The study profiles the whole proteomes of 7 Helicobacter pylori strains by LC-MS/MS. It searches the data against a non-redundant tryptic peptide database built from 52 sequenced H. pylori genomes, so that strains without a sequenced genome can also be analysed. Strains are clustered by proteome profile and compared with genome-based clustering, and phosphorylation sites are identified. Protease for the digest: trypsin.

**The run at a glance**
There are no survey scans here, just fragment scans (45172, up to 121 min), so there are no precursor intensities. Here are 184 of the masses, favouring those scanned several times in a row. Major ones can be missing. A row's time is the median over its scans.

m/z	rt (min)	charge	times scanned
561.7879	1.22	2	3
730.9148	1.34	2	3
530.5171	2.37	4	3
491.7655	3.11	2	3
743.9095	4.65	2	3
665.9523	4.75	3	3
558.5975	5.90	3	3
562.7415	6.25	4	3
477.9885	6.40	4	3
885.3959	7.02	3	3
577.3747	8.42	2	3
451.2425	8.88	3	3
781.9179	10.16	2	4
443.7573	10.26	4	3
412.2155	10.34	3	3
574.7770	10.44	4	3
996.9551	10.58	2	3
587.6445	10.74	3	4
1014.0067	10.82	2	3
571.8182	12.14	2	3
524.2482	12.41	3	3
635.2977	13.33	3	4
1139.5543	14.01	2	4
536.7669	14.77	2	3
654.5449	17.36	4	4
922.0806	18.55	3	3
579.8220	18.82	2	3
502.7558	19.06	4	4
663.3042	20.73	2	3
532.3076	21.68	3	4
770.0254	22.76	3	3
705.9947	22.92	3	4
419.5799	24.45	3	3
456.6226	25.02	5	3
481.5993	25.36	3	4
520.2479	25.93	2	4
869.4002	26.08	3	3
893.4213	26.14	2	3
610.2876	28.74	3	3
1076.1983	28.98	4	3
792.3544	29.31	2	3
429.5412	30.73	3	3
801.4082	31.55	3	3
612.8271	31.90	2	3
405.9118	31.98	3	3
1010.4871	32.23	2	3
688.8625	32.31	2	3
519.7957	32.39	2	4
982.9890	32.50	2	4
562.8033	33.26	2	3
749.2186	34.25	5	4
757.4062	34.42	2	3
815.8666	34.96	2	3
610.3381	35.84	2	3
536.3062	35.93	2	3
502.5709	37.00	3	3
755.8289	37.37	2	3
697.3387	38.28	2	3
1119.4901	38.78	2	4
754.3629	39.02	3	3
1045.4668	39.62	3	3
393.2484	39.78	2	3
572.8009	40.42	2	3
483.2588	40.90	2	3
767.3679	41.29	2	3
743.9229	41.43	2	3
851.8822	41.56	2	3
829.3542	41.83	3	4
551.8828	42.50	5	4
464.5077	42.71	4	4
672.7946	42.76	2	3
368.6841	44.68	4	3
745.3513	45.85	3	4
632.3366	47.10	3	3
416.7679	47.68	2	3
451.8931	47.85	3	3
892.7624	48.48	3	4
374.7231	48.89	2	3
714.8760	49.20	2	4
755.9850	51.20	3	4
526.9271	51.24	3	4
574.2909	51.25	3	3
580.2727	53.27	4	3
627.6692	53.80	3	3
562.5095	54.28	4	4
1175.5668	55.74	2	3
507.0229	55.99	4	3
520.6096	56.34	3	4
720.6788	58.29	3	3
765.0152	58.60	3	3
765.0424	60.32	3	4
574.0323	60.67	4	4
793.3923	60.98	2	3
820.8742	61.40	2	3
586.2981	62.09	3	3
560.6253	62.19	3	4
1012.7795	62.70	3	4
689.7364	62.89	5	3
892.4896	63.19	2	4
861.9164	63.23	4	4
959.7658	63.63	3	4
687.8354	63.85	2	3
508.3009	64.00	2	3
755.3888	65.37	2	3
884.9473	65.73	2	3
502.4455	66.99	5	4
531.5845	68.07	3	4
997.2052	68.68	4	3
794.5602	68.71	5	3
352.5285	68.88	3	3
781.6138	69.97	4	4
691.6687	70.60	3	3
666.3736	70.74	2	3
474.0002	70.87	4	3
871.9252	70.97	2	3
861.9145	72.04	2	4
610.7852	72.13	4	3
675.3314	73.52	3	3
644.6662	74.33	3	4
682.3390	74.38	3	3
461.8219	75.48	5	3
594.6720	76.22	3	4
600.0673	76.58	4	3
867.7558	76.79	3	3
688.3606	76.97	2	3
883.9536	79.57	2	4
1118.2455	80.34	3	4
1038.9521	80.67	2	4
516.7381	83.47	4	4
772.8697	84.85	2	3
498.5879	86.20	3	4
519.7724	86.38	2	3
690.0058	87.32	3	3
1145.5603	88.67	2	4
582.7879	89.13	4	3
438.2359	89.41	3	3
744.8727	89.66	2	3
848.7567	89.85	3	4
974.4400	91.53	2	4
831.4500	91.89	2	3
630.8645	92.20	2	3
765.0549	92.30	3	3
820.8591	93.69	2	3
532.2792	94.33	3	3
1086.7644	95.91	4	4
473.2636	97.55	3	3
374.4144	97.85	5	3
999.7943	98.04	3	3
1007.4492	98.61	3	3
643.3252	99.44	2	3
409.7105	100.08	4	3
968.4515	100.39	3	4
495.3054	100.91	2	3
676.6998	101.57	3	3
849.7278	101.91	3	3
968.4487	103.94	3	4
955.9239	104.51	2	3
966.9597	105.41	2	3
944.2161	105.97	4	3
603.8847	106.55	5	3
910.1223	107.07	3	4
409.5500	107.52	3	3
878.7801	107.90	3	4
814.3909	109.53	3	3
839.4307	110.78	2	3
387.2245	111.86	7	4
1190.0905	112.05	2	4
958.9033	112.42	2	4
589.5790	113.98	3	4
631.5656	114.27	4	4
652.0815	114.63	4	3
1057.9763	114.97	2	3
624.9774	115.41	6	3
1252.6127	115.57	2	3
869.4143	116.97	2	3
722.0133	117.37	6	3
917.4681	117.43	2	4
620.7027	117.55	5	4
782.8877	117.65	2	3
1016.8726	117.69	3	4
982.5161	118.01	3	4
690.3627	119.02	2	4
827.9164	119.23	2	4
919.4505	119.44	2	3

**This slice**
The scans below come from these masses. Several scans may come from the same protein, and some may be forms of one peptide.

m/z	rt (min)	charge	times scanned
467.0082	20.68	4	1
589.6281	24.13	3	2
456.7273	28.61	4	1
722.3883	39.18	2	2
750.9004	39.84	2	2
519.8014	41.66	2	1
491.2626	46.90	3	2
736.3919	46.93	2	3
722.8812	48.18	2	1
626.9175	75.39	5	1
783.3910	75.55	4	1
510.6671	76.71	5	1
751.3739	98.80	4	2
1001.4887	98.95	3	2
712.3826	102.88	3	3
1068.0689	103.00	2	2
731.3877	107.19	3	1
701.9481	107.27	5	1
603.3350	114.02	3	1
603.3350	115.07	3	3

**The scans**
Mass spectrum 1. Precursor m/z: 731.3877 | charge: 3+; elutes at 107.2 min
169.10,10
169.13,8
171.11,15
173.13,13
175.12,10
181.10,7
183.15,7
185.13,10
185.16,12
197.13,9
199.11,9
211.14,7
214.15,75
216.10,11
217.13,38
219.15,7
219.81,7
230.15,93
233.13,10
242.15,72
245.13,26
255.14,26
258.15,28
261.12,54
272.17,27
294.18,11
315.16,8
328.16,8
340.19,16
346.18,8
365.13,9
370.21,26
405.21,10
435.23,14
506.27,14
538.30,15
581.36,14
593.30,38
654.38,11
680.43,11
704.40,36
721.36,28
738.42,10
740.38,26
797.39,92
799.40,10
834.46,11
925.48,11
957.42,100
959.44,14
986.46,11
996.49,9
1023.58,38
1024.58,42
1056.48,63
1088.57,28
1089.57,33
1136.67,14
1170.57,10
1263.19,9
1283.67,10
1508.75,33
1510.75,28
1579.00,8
Fragment annotation:
m/z 171.11: b1
m/z 175.12: y1
m/z 214.15: a2
m/z 216.10: internal QS
m/z 233.13: internal YP-CO
m/z 242.15: b2
m/z 245.13: y4-NH3++
m/z 255.14: y2-NH3
m/z 261.12: internal YP
m/z 272.17: y2
m/z 315.16: internal QSV
m/z 340.19: internal PEI
m/z 370.21: b3
m/z 435.23: y3
m/z 506.27: y4
m/z 538.30: b5-H2O
m/z 593.30: y5
m/z 740.38: y6
m/z 797.39: y7
m/z 957.42: y8
m/z 1023.58: b9
m/z 1056.48: y9
m/z 1136.67: b10
m/z 1508.75: y13
Rank 1: (cam)-IAQSVKPEIIVC(cam)GFSAYPR
Confidence in the match: probable, 90%
Next best: none
From: Serine hydroxymethyltransferase (glyA, P56089)

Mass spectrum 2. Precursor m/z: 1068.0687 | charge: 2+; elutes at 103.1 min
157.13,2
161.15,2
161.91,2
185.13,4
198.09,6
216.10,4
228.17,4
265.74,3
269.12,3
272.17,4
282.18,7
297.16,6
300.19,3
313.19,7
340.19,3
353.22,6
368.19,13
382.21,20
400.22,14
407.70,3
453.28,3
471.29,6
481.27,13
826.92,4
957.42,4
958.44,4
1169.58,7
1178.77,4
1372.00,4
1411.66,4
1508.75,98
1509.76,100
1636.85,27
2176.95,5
Against scan 1, the neutral mass is about 57.02 Da lighter. The peaks in common include that scan's y2, y8 and y13. Moved by the same mass: scan 1's b2 to 185.13, b3 to 313.19.
Fragment annotation:
m/z 157.13: a2
m/z 185.13: b2
m/z 198.09: internal QS-H2O
m/z 216.10: internal QS
m/z 228.17: internal VK
m/z 272.17: y2
m/z 313.19: b3
m/z 340.19: internal PEI
m/z 382.21: b4-H2O
m/z 400.22: b4
m/z 481.27: b5-H2O
m/z 957.42: y8
m/z 1169.58: y10
m/z 1508.75: y13
m/z 1509.76: y13 isotope
m/z 1636.85: y14
Rank 1: IAQSVKPEIIVC(cam)GFSAYPR
Confidence in the match: probable, 90%
Next best: none
From: Serine hydroxymethyltransferase (glyA, P56089)

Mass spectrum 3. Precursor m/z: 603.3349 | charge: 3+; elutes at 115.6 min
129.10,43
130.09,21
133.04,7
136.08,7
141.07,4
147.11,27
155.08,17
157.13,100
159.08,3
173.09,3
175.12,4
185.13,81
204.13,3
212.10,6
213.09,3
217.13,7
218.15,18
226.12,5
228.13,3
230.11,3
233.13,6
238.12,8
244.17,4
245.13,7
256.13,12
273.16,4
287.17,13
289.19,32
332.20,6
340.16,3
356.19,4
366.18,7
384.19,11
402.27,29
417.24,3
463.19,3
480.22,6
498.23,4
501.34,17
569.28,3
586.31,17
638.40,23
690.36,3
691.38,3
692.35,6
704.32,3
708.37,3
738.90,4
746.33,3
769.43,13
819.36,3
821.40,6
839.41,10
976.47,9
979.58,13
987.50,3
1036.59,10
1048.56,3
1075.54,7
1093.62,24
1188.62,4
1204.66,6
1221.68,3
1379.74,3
Fragment annotation:
m/z 129.10: y1-H2O
m/z 130.09: y1-NH3
m/z 141.07: internal GT-H2O
m/z 147.11: y1
m/z 155.08: internal PG
m/z 157.13: a2
m/z 159.08: internal GT
m/z 185.13: b2
m/z 212.10: internal GGP
m/z 217.13: internal FP-CO
m/z 218.15: y2
m/z 230.11: internal TQ
m/z 238.12: internal PGT-H2O
m/z 245.13: internal FP
m/z 256.13: internal PGT
m/z 289.19: y3
m/z 332.20: b3
m/z 340.16: internal QGGP
m/z 384.19: internal PGTQ
m/z 402.27: y4
m/z 498.23: internal PGTQGG
m/z 501.34: y5
m/z 638.40: y6
m/z 738.90: y15++
m/z 769.43: y7
m/z 979.58: y9
m/z 1036.59: y10
m/z 1093.62: y11
m/z 1204.66: y12-NH3
m/z 1221.68: y12
m/z 1379.74: y14
Rank 1: AIFPGTQGGPLMHVIAAK
Confidence in the match: secure, 99%
Next best: none
From: Serine hydroxymethyltransferase (glyA, P56089)

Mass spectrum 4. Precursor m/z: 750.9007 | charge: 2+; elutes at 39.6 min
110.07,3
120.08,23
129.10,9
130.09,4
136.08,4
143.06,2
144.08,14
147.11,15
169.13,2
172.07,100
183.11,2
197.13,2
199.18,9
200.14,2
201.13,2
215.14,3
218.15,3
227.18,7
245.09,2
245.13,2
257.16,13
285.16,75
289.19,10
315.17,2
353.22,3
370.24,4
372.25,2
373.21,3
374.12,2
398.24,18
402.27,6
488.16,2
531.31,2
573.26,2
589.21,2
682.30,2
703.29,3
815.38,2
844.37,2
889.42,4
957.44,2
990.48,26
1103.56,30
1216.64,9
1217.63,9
Fragment annotation:
m/z 129.10: y1-H2O
m/z 130.09: y1-NH3
m/z 144.08: a2
m/z 147.11: y1
m/z 172.07: b2
m/z 197.13: internal LT-H2O
m/z 199.18: internal II-CO
m/z 200.14: y2-H2O
m/z 201.13: y2-NH3
m/z 215.14: internal LT
m/z 218.15: y2
m/z 227.18: internal II
m/z 257.16: a3
m/z 285.16: b3
m/z 289.19: y3
m/z 370.24: a4
m/z 374.12: internal DEE
m/z 398.24: b4
m/z 402.27: y4
m/z 488.16: internal NDEE
m/z 531.31: y5
m/z 889.42: y8
m/z 990.48: y9
m/z 1103.56: y10
m/z 1216.64: y11
Rank 1: (cam)-GGIILTNDEEIAAK
Confidence in the match: outside chance, 35%
Next best: (cam)-GGLILTNDEEIAAK (outside chance, 35%)
I/L variants: identical fragment masses.
From: Serine hydroxymethyltransferase (glyA, P56089), if the peptide is right

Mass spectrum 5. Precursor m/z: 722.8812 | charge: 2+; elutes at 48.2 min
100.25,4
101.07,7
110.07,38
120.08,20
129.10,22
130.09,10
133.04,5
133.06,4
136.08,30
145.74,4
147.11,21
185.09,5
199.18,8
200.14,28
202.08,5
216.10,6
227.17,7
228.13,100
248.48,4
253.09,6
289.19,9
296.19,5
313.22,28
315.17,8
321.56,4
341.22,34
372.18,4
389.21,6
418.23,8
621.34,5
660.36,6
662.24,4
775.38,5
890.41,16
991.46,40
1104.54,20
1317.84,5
Fragment annotation:
m/z 129.10: y1-H2O
m/z 130.09: y1-NH3
m/z 147.11: y1
m/z 199.18: internal II-CO
m/z 200.14: a3
m/z 227.17: internal II
m/z 228.13: b3
m/z 289.19: y3
m/z 313.22: a4
m/z 341.22: b4
m/z 660.36: y6
m/z 775.38: y7
m/z 890.41: y8
m/z 991.46: y9
m/z 1104.54: y10
Rank 1: GGIILTN(deam)DEEIAAK
Confidence in the match: uncertain, 50%
Next best: GGLILTN(deam)DEEIAAK (uncertain, 50%)
I/L variants: identical fragment masses.
From: Serine hydroxymethyltransferase (glyA, P56089)

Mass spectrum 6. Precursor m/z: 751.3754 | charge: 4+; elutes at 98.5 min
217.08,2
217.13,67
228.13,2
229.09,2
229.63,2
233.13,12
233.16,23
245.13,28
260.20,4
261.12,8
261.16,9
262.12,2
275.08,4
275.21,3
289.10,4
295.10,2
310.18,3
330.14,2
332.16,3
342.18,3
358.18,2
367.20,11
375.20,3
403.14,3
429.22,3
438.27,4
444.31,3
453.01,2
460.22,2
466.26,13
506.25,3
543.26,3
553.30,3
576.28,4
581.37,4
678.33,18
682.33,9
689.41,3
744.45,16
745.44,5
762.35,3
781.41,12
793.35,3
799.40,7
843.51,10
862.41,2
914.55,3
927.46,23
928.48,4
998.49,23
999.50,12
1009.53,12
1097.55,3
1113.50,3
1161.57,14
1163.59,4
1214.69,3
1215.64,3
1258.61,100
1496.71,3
Fragment annotation:
m/z 233.16: a2
m/z 260.20: y2
m/z 261.16: b2
m/z 358.18: b3-NH3
m/z 375.20: b3
m/z 444.31: y4
m/z 581.37: y5
m/z 744.45: y6
m/z 843.51: y7
m/z 914.55: y8
m/z 1161.57: y22-H2O++
Rank 1: LFNC(cam)QFANVQAHSGSQANNAVYHALLK
Confidence in the match: probable, 90%
Next best: none
From: Serine hydroxymethyltransferase (glyA, P56089)
Probably co-isolated: FPPYAGAGFEVGYK (2+, m/z 751.87): b2 245.13, y2 310.18, b3 342.18, y3 367.20, y4 466.26, b5 576.28, y7 799.40, y9 927.46, y12 1258.61

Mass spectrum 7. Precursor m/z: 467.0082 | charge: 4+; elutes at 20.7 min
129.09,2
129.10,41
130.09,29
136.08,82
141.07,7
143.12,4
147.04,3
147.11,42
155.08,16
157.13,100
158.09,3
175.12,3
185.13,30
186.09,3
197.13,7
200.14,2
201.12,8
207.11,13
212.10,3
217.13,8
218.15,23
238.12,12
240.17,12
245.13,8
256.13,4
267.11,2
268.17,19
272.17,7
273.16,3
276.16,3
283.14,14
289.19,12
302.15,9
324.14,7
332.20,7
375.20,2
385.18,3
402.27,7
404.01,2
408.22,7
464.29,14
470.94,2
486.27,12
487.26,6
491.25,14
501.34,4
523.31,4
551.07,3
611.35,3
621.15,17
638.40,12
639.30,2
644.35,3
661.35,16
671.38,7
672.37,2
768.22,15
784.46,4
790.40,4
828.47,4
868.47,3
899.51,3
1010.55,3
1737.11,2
Fragment annotation: no assignments
Rank 1: unknown

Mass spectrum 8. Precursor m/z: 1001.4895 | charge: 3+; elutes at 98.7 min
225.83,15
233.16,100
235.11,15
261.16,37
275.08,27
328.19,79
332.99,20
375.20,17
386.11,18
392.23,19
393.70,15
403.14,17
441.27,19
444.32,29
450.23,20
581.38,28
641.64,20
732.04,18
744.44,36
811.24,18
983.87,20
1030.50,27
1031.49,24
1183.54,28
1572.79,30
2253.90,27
Same neutral mass as scan 6, in a different charge state and at about the same time. Shared peaks include that scan's b2, b3, y4 and y6.
Fragment annotation:
m/z 233.16: a2
m/z 261.16: b2
m/z 375.20: b3
m/z 403.14: internal NC(cam)Q
m/z 444.32: y4
m/z 744.44: y6
Rank 1: LFNC(cam)QFANVQAHSGSQANNAVYHALLK
Confidence in the match: uncertain, 60%
Next best: none
From: Serine hydroxymethyltransferase (glyA, P56089), if the peptide is right

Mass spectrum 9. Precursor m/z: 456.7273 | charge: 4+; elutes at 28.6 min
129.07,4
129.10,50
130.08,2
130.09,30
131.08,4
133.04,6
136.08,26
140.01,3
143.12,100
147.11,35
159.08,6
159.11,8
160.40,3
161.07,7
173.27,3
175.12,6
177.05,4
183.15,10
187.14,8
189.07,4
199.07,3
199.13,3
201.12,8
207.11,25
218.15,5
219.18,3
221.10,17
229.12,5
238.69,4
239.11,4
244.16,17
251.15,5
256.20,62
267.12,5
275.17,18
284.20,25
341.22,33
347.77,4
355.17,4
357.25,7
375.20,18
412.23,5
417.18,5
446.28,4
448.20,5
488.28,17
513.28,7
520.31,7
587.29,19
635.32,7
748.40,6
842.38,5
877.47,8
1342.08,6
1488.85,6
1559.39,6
Fragment annotation:
m/z 129.07: internal GA
m/z 129.10: y1-H2O
m/z 130.09: y1-NH3
m/z 133.04: imm. C(cam)
m/z 143.12: a1
m/z 147.11: y1
m/z 161.07: internal GM-CO
m/z 189.07: internal GM
m/z 201.12: y2-NH3
m/z 218.15: y2
m/z 221.10: internal TH-H2O
m/z 229.12: internal DL
m/z 239.11: internal TH
m/z 251.15: internal HL
m/z 256.20: a2
m/z 275.17: y3
m/z 284.20: b2
m/z 341.22: b3
m/z 412.23: y4
m/z 417.18: internal LGMD
m/z 513.28: y5
m/z 587.29: b5
m/z 877.47: y9
Rank 1: (cam)-ILGMDLSC(cam)GGHLTHGAK
Confidence in the match: favoured, 75%
Next best: none
From: Serine hydroxymethyltransferase (glyA, P56089), if the peptide is right

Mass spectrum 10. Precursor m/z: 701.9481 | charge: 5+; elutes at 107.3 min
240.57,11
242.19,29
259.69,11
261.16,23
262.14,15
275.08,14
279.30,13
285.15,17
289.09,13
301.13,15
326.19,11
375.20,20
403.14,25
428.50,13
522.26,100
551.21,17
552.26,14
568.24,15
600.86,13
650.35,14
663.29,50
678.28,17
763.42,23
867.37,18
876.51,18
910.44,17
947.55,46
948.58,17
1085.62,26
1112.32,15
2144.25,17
Compared with scan 6, the neutral mass is about 503.23 Da heavier. Recurring here: that scan's b2 and b3. Shifted by that mass: that scan's y4 to 947.55 (y8 here).
Fragment annotation:
m/z 242.19: internal LK
m/z 261.16: b2
m/z 262.14: y2
m/z 275.08: internal NC(cam)
m/z 301.13: internal YH
m/z 375.20: b3
m/z 403.14: internal NC(cam)Q
m/z 522.26: y4
m/z 650.35: y5
m/z 663.29: b5
m/z 876.51: y7
m/z 947.55: y8
Rank 1: LFNC(cam)QFANVQAHSGSQANNAVYHALLKPYDK
Confidence in the match: probable, 90%
Next best: none
From: Serine hydroxymethyltransferase (glyA, P56089)

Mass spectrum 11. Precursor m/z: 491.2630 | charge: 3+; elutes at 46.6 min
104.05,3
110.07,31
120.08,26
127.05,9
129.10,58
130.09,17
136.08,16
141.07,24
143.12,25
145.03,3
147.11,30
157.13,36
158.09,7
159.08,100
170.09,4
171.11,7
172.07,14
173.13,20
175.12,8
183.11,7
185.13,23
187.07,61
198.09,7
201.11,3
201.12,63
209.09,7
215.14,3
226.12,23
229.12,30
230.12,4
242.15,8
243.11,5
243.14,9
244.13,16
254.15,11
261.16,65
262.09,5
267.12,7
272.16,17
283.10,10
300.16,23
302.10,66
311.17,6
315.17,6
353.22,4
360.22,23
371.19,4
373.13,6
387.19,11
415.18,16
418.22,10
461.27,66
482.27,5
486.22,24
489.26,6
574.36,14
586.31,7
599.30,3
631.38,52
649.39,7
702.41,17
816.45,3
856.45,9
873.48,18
Fragment annotation:
m/z 129.10: y1-H2O
m/z 130.09: y1-NH3
m/z 143.12: internal LG-CO
m/z 147.11: y1
m/z 157.13: internal IA-CO
m/z 159.08: a2
m/z 171.11: internal LG
m/z 172.07: internal GN
m/z 173.13: internal TV-CO
m/z 183.11: internal TV-H2O
m/z 185.13: internal IA
m/z 187.07: b2
m/z 201.12: internal TV
m/z 215.14: internal IT
m/z 229.12: internal DI
m/z 242.15: internal ALG
m/z 243.11: internal GNA
m/z 243.14: y2-H2O
m/z 244.13: y2-NH3
m/z 254.15: internal GIT-H2O
m/z 261.16: y2
m/z 272.16: internal GIT
m/z 300.16: internal ADI
m/z 302.10: b3
m/z 315.17: internal TVN
m/z 360.22: y3
m/z 371.19: internal ADIA
m/z 387.19: a4
m/z 415.18: b4
m/z 461.27: y4
m/z 486.22: b5
m/z 574.36: y5
m/z 599.30: b6
m/z 631.38: y6
m/z 702.41: y7
m/z 816.45: y8
m/z 856.45: y9-NH3
m/z 873.48: y9
Rank 1: DADIALGNAGITVNK
Confidence in the match: uncertain, 50%
Next best: DADLALGNAGITVNK (uncertain, 50%)
I/L variants: identical fragment masses.
From: Serine hydroxymethyltransferase (glyA, P56089)

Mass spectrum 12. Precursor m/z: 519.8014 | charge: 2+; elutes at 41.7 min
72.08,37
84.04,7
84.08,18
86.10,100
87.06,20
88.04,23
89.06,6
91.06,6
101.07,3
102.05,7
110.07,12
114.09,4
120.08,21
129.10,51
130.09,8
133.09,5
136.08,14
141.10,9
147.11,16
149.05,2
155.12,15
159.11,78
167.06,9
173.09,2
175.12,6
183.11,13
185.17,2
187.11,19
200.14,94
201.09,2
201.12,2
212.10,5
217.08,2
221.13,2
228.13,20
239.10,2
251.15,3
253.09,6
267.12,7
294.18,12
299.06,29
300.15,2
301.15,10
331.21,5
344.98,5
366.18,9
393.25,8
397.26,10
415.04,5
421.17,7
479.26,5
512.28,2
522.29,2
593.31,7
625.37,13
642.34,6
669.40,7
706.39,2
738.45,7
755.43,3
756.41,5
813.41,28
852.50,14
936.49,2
Fragment annotation: no assignments
Rank 1: unidentified

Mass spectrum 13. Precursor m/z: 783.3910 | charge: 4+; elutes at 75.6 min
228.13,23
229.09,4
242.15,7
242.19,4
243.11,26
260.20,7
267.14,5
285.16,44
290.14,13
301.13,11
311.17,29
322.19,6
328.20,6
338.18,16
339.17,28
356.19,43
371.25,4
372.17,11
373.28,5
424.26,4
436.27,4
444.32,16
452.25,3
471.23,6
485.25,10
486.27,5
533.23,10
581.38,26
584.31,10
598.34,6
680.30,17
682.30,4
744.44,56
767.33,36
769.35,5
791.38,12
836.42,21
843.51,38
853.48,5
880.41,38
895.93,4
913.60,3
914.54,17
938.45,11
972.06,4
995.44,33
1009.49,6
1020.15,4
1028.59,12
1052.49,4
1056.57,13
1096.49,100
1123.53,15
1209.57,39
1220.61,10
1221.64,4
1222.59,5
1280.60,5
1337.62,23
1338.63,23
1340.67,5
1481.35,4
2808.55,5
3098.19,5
Relative to scan 6, the neutral mass is about 128.06 Da heavier. The peaks in common include scan 6's y2, y4, y5, y6, y7 and y8.
Fragment annotation:
m/z 242.19: b2
m/z 260.20: y2
m/z 285.16: internal ANV
m/z 322.19: internal HAL
m/z 371.25: b3-H2O
m/z 372.17: internal YHA
m/z 373.28: y3
m/z 444.32: y4
m/z 471.23: internal AVYH
m/z 485.25: internal YHAL
m/z 486.27: b4-NH3
m/z 581.38: y5
m/z 744.44: y6
m/z 791.38: b6
m/z 843.51: y7
m/z 914.54: y8
m/z 938.45: b7
m/z 1009.49: b8
m/z 1028.59: y9
m/z 1123.53: b9
m/z 1222.59: b10
Rank 1: KLFNC(cam)QFANVQAHSGSQANNAVYHALLK
Confidence in the match: probable, 90%
Next best: none
From: Serine hydroxymethyltransferase (glyA, P56089)

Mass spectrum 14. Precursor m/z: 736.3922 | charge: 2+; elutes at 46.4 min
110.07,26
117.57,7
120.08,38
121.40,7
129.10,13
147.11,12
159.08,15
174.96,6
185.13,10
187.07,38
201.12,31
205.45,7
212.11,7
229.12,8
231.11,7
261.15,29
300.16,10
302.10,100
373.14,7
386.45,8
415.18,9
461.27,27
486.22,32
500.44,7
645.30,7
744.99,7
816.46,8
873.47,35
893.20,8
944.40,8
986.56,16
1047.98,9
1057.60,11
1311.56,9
Fragment annotation:
m/z 129.10: y1-H2O
m/z 147.11: y1
m/z 159.08: a2
m/z 185.13: internal IA
m/z 187.07: b2
m/z 201.12: internal TV
m/z 229.12: internal DI
m/z 261.15: y2
m/z 300.16: internal ADI
m/z 302.10: b3
m/z 415.18: b4
m/z 461.27: y4
m/z 486.22: b5
m/z 816.46: y8
m/z 873.47: y9
m/z 986.56: y10
m/z 1057.60: y11
Rank 1: DADIALGNAGITVNK
Confidence in the match: uncertain, 50%
Next best: DADLALGNAGITVNK (uncertain, 50%)
I/L variants: identical fragment masses.
From: Serine hydroxymethyltransferase (glyA, P56089)

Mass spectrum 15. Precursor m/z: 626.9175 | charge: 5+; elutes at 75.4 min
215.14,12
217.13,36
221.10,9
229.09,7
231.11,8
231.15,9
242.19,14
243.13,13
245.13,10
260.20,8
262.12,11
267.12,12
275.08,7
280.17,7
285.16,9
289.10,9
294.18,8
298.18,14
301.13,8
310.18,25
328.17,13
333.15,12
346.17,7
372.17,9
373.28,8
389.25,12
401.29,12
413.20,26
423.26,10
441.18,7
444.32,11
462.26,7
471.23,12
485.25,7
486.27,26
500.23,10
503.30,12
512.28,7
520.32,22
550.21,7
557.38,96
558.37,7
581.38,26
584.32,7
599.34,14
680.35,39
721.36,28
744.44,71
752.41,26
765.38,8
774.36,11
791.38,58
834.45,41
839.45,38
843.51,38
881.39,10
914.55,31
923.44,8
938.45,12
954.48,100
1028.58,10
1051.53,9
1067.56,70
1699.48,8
The same neutral mass as scan 13, in a different charge state and at about the same time. The peaks in common include scan 13's y2, y3, y4, y5, y6, y7, y8 and y9.
Fragment annotation:
m/z 242.19: b2
m/z 260.20: y2
m/z 285.16: internal ANV
m/z 333.15: internal FAN
m/z 372.17: internal YHA
m/z 373.28: y3
m/z 389.25: b3
m/z 444.32: y4
m/z 471.23: internal AVYH
m/z 485.25: internal YHAL
m/z 486.27: b4-NH3
m/z 503.30: b4
m/z 550.21: internal FNC(cam)Q
m/z 581.38: y5
m/z 744.44: y6
m/z 774.36: b6-NH3
m/z 791.38: b6
m/z 843.51: y7
m/z 914.55: y8
m/z 938.45: b7
m/z 1028.58: y9
Rank 1: KLFNC(cam)QFANVQAHSGSQANNAVYHALLK
Confidence in the match: probable, 90%
Next best: none
From: Serine hydroxymethyltransferase (glyA, P56089)

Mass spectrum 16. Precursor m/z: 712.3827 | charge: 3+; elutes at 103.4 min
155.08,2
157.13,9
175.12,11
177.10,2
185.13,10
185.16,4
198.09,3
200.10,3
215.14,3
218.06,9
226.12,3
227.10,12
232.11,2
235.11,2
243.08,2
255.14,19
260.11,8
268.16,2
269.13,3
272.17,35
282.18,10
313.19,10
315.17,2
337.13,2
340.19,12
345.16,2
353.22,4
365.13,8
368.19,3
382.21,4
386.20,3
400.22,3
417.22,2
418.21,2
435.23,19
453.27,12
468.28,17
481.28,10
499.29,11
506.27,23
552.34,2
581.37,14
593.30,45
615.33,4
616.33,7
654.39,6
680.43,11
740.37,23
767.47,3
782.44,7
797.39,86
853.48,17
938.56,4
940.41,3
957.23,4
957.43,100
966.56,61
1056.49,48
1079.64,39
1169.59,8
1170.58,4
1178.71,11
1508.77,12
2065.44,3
The same neutral mass as scan 2, in a different charge state and at about the same time. The peaks in common include scan 2's b2, b3, b4, y2, y8 and y13.
Fragment annotation:
m/z 157.13: a2
m/z 175.12: y1
m/z 185.13: b2
m/z 200.10: internal AQ
m/z 218.06: internal C(cam)G
m/z 227.10: internal PE
m/z 232.11: internal VC(cam)-CO
m/z 235.11: internal FS
m/z 255.14: y2-NH3
m/z 260.11: internal VC(cam)
m/z 272.17: y2
m/z 313.19: b3
m/z 315.17: internal QSV
m/z 340.19: internal PEI
m/z 365.13: internal C(cam)GF
m/z 382.21: b4-H2O
m/z 386.20: internal AQSV
m/z 400.22: b4
m/z 417.22: y3-H2O
m/z 418.21: y3-NH3
m/z 435.23: y3
m/z 453.27: internal PEII
m/z 468.28: internal KPEI
m/z 481.28: b5-H2O
m/z 499.29: b5
m/z 506.27: y4
m/z 552.34: internal PEIIV
m/z 593.30: y5
m/z 740.37: y6
m/z 797.39: y7
m/z 853.48: b8
m/z 938.56: a9
m/z 957.43: y8
m/z 966.56: b9
m/z 1056.49: y9
m/z 1079.64: b10
m/z 1178.71: b11
m/z 1508.77: y13
Rank 1: IAQSVKPEIIVC(cam)GFSAYPR
Confidence in the match: secure, 99%
Next best: none
From: Serine hydroxymethyltransferase (glyA, P56089)

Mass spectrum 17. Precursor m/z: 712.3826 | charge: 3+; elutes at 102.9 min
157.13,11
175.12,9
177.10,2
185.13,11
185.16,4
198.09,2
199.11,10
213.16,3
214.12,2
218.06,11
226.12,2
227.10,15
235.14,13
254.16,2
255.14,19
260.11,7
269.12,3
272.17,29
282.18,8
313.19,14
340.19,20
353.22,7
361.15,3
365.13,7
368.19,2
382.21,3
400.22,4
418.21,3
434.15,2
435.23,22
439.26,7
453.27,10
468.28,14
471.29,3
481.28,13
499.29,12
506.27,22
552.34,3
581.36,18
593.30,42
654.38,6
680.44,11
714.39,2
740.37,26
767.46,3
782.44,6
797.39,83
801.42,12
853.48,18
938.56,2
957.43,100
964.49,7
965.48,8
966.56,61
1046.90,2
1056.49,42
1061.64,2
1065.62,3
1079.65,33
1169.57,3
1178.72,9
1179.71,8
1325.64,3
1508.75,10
The same precursor as scan 16. The peaks in common include that scan's y3, y4, y5, y6, y7, y8, y9 and y13.
Fragment annotation:
m/z 157.13: a2
m/z 175.12: y1
m/z 185.13: b2
m/z 185.16: internal IV-CO
m/z 199.11: internal PE-CO
m/z 213.16: internal IV
m/z 218.06: internal C(cam)G
m/z 227.10: internal PE
m/z 254.16: y2-H2O
m/z 255.14: y2-NH3
m/z 260.11: internal VC(cam)
m/z 272.17: y2
m/z 313.19: b3
m/z 340.19: internal PEI
m/z 365.13: internal C(cam)GF
m/z 382.21: b4-H2O
m/z 400.22: b4
m/z 418.21: y3-NH3
m/z 435.23: y3
m/z 453.27: internal PEII
m/z 468.28: internal KPEI
m/z 471.29: a5
m/z 481.28: b5-H2O
m/z 499.29: b5
m/z 506.27: y4
m/z 552.34: internal PEIIV
m/z 593.30: y5
m/z 740.37: y6
m/z 797.39: y7
m/z 853.48: b8
m/z 938.56: a9
m/z 957.43: y8
m/z 966.56: b9
m/z 1056.49: y9
m/z 1061.64: b10-H2O
m/z 1079.65: b10
m/z 1169.57: y10
m/z 1178.72: b11
m/z 1508.75: y13
Rank 1: IAQSVKPEIIVC(cam)GFSAYPR
Confidence in the match: secure, 99%
Next best: none
From: Serine hydroxymethyltransferase (glyA, P56089)

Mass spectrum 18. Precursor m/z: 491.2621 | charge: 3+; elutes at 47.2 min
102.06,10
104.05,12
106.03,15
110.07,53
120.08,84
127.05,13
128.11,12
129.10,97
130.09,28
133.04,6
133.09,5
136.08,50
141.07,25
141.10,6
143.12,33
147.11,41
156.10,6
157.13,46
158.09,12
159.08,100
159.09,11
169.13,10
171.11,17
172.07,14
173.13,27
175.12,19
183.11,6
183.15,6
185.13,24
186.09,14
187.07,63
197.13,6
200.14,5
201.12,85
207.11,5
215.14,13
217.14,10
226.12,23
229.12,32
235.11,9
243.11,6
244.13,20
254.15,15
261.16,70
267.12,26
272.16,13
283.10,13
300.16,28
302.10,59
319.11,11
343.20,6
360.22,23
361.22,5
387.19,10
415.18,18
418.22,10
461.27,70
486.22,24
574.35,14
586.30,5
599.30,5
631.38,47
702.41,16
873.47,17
Fragment annotation:
m/z 129.10: y1-H2O
m/z 130.09: y1-NH3
m/z 147.11: y1
m/z 159.08: a2
m/z 187.07: b2
m/z 243.11: internal GNA
m/z 244.13: y2-NH3
m/z 254.15: internal GIT-H2O
m/z 261.16: y2
m/z 272.16: internal GIT
m/z 300.16: internal ADI
m/z 302.10: b3
m/z 343.20: y3-NH3
m/z 360.22: y3
m/z 387.19: a4
m/z 415.18: b4
m/z 461.27: y4
m/z 486.22: b5
m/z 574.35: y5
m/z 599.30: b6
m/z 631.38: y6
m/z 702.41: y7
m/z 873.47: y9
Rank 1: DADIALGNAGITVNK
Confidence in the match: uncertain, 50%
Next best: DADLALGNAGITVNK (uncertain, 50%)
I/L variants: identical fragment masses.
From: Serine hydroxymethyltransferase (glyA, P56089)

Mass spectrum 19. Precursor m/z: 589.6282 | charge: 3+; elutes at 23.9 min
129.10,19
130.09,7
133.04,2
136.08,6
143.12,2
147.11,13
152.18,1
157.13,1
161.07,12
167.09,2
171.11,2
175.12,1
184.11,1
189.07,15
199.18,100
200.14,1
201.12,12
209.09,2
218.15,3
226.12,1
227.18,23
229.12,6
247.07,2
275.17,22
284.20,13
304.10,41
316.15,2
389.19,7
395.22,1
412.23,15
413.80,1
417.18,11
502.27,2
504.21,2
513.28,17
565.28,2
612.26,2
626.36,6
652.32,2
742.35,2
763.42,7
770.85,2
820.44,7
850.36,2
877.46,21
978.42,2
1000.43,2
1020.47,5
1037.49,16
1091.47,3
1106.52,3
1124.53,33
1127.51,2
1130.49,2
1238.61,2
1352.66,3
Fragment annotation:
m/z 129.10: y1-H2O
m/z 130.09: y1-NH3
m/z 133.04: imm. C(cam)
m/z 143.12: internal LG-CO
m/z 147.11: y1
m/z 161.07: internal GM-CO
m/z 171.11: internal LG
m/z 189.07: internal GM
m/z 199.18: a2
m/z 200.14: y2-H2O
m/z 201.12: y2-NH3
m/z 218.15: y2
m/z 227.18: b2
m/z 229.12: internal DL
m/z 247.07: internal MD
m/z 275.17: y3
m/z 284.20: b3
m/z 304.10: internal GMD
m/z 316.15: internal DLS
m/z 412.23: y4
m/z 417.18: internal LGMD
m/z 513.28: y5
m/z 626.36: y6
m/z 742.35: y14++
m/z 763.42: y7
m/z 770.85: y15++
m/z 820.44: y8
m/z 877.46: y9
m/z 1020.47: y10-NH3
m/z 1037.49: y10
m/z 1106.52: y11-H2O
m/z 1124.53: y11
Rank 1: ILGMDLSC(cam)GGHLTHGAK
Confidence in the match: secure, 99%
Next best: none
From: Serine hydroxymethyltransferase (glyA, P56089)

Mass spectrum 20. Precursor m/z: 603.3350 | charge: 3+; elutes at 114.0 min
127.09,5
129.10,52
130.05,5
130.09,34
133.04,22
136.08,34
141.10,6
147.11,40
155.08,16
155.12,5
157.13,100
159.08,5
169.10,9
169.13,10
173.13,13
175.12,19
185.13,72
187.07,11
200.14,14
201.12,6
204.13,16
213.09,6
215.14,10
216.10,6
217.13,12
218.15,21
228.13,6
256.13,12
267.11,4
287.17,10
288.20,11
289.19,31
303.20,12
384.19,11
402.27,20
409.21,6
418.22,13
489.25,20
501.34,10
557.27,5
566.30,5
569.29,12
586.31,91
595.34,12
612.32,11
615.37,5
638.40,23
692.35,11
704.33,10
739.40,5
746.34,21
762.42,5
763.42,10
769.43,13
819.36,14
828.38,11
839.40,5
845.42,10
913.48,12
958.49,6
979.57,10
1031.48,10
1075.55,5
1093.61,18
The same precursor as scan 3, but 2 min earlier. The peaks in common include scan 3's y2, y3, y4, y5, y6, y7, y9 and y11.
Fragment annotation:
m/z 129.10: y1-H2O
m/z 130.09: y1-NH3
m/z 147.11: y1
m/z 157.13: a2
m/z 185.13: b2
m/z 200.14: y2-H2O
m/z 201.12: y2-NH3
m/z 218.15: y2
m/z 256.13: internal PGT
m/z 289.19: y3
m/z 384.19: internal PGTQ
m/z 402.27: y4
m/z 501.34: y5
m/z 638.40: y6
m/z 769.43: y7
m/z 979.57: y9
m/z 1093.61: y11
Rank 1: AIFPGTQGGPLMHVIAAK
Confidence in the match: secure, 99%
Next best: none
From: Serine hydroxymethyltransferase (glyA, P56089)

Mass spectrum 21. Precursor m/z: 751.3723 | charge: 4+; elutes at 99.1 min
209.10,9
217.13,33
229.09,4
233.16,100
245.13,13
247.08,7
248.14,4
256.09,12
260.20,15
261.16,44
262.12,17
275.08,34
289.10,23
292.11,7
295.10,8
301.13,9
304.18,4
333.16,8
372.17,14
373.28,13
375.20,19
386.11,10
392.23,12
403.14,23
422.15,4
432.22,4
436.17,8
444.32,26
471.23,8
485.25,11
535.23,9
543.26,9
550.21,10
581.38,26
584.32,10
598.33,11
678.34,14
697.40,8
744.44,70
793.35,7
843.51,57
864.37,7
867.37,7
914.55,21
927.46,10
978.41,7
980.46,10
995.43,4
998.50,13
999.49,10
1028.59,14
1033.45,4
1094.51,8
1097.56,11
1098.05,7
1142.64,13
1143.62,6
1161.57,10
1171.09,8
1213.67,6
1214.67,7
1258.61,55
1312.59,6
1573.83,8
The same precursor as scan 6. Shared peaks include that scan's b2, b3, y2, y4, y5, y6, y7 and y8.
Fragment annotation:
m/z 209.10: internal AH
m/z 229.09: internal NN
m/z 233.16: a2
m/z 247.08: internal NC(cam)-CO
m/z 260.20: y2
m/z 261.16: b2
m/z 262.12: internal FN
m/z 275.08: internal NC(cam)
m/z 289.10: internal C(cam)Q
m/z 301.13: internal YH
m/z 333.16: internal FAN
m/z 372.17: internal YHA
m/z 373.28: y3
m/z 375.20: b3
m/z 403.14: internal NC(cam)Q
m/z 422.15: internal FNC(cam)
m/z 432.22: internal FANV
m/z 436.17: internal C(cam)QF
m/z 444.32: y4
m/z 471.23: internal AVYH
m/z 485.25: internal YHAL
m/z 535.23: b4
m/z 550.21: internal FNC(cam)Q
m/z 581.38: y5
m/z 744.44: y6
m/z 843.51: y7
m/z 864.37: b7-NH3
m/z 914.55: y8
m/z 978.41: b8-NH3
m/z 995.43: b8
m/z 1028.59: y9
m/z 1094.51: b9
m/z 1142.64: y10
m/z 1213.67: y11
m/z 1214.67: y11 isotope
Rank 1: LFNC(cam)QFANVQAHSGSQANNAVYHALLK
Confidence in the match: secure, 99%
Next best: none
From: Serine hydroxymethyltransferase (glyA, P56089)

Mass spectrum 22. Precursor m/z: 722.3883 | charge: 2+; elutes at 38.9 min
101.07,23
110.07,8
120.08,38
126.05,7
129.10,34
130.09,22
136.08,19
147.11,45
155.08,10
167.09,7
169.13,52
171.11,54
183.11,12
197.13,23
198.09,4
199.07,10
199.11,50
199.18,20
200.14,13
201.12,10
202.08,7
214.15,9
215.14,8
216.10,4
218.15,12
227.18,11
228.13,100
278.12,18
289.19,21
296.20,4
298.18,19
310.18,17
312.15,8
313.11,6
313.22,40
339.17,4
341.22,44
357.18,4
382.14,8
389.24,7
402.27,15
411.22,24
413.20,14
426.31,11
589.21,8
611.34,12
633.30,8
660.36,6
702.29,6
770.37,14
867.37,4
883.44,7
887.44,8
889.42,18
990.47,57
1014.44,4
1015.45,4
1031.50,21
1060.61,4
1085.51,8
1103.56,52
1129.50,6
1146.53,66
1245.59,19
Fragment annotation:
m/z 129.10: y1-H2O
m/z 130.09: y1-NH3
m/z 147.11: y1
m/z 200.14: a3
m/z 201.12: y2-NH3
m/z 218.15: y2
m/z 228.13: b3
m/z 289.19: y3
m/z 313.22: a4
m/z 341.22: b4
m/z 402.27: y4
m/z 660.36: y6
m/z 889.42: y8
m/z 990.47: y9
m/z 1103.56: y10
Rank 1: GGIILTNDEEIAAK
Confidence in the match: uncertain, 50%
Next best: GGLILTNDEEIAAK (uncertain, 50%)
I/L variants: identical fragment masses.
From: Serine hydroxymethyltransferase (glyA, P56089)

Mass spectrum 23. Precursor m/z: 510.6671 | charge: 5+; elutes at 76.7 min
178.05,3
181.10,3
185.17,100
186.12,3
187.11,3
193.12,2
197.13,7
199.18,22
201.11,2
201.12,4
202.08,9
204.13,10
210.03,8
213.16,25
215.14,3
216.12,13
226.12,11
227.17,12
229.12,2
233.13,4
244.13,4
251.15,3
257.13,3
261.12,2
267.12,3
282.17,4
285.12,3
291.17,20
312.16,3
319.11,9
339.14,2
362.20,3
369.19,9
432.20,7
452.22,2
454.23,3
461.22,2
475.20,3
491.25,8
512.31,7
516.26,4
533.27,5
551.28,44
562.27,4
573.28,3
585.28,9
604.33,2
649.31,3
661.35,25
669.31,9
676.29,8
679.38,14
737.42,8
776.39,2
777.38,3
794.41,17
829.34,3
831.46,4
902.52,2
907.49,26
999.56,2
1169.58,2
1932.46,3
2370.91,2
Fragment annotation:
m/z 185.17: a2
m/z 186.12: y2-H2O
m/z 187.11: y2-NH3
m/z 199.18: internal LL-CO
m/z 202.08: internal SN
m/z 204.13: y2
m/z 213.16: b2
m/z 227.17: internal LL
m/z 233.13: internal PY-CO
m/z 251.15: internal HL
m/z 261.12: internal PY
m/z 291.17: y3
m/z 339.14: internal SNH
m/z 452.22: internal SNHL
m/z 454.23: y4
m/z 533.27: y5-H2O
m/z 551.28: y5
m/z 679.38: y6
m/z 776.39: y7-NH3
Rank 1: LVSDGTSNHLLLMDFLNKPYSGK
Confidence in the match: probable, 90%
Next best: none
From: a variant or close relative of Serine hydroxymethyltransferase (glyA, P56089)

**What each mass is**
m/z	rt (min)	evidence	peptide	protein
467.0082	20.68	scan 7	not assigned	-
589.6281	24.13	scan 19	ILGMDLSC(cam)GGHLTHGAK	glyA
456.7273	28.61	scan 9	(cam)-ILGMDLSC(cam)GGHLTHGAK (uncertain)	glyA, if the peptide is right
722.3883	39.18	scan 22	GGIILTNDEEIAAK (I or L uncertain)	glyA
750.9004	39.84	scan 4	(cam)-GGIILTNDEEIAAK (only a guess)	glyA, if the peptide is right
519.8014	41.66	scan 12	not assigned	-
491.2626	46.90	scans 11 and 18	DADIALGNAGITVNK (I or L uncertain)	glyA
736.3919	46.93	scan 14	DADIALGNAGITVNK (I or L uncertain)	glyA
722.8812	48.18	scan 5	GGIILTN(deam)DEEIAAK (I or L uncertain)	glyA
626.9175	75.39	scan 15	KLFNC(cam)QFANVQAHSGSQANNAVYHALLK	glyA
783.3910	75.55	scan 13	KLFNC(cam)QFANVQAHSGSQANNAVYHALLK	glyA
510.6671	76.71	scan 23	LVSDGTSNHLLLMDFLNKPYSGK	a variant or close relative of glyA
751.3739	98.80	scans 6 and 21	LFNC(cam)QFANVQAHSGSQANNAVYHALLK	glyA
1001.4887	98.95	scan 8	LFNC(cam)QFANVQAHSGSQANNAVYHALLK (uncertain)	glyA, if the peptide is right
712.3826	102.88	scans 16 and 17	IAQSVKPEIIVC(cam)GFSAYPR	glyA
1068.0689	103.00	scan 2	IAQSVKPEIIVC(cam)GFSAYPR	glyA
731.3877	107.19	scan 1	(cam)-IAQSVKPEIIVC(cam)GFSAYPR	glyA
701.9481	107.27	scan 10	LFNC(cam)QFANVQAHSGSQANNAVYHALLKPYDK	glyA
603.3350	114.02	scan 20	AIFPGTQGGPLMHVIAAK	glyA
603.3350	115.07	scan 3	AIFPGTQGGPLMHVIAAK	glyA

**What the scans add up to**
- Scans 1, 2, 3, 5, 6, 10, 11, 13, 14, 15, 16, 17, 18, 19, 20, 21, 22 and 23: 9 peptides of Serine hydroxymethyltransferase (glyA, P56089) or of its close relatives. Scans 4, 8 and 9 may belong here too.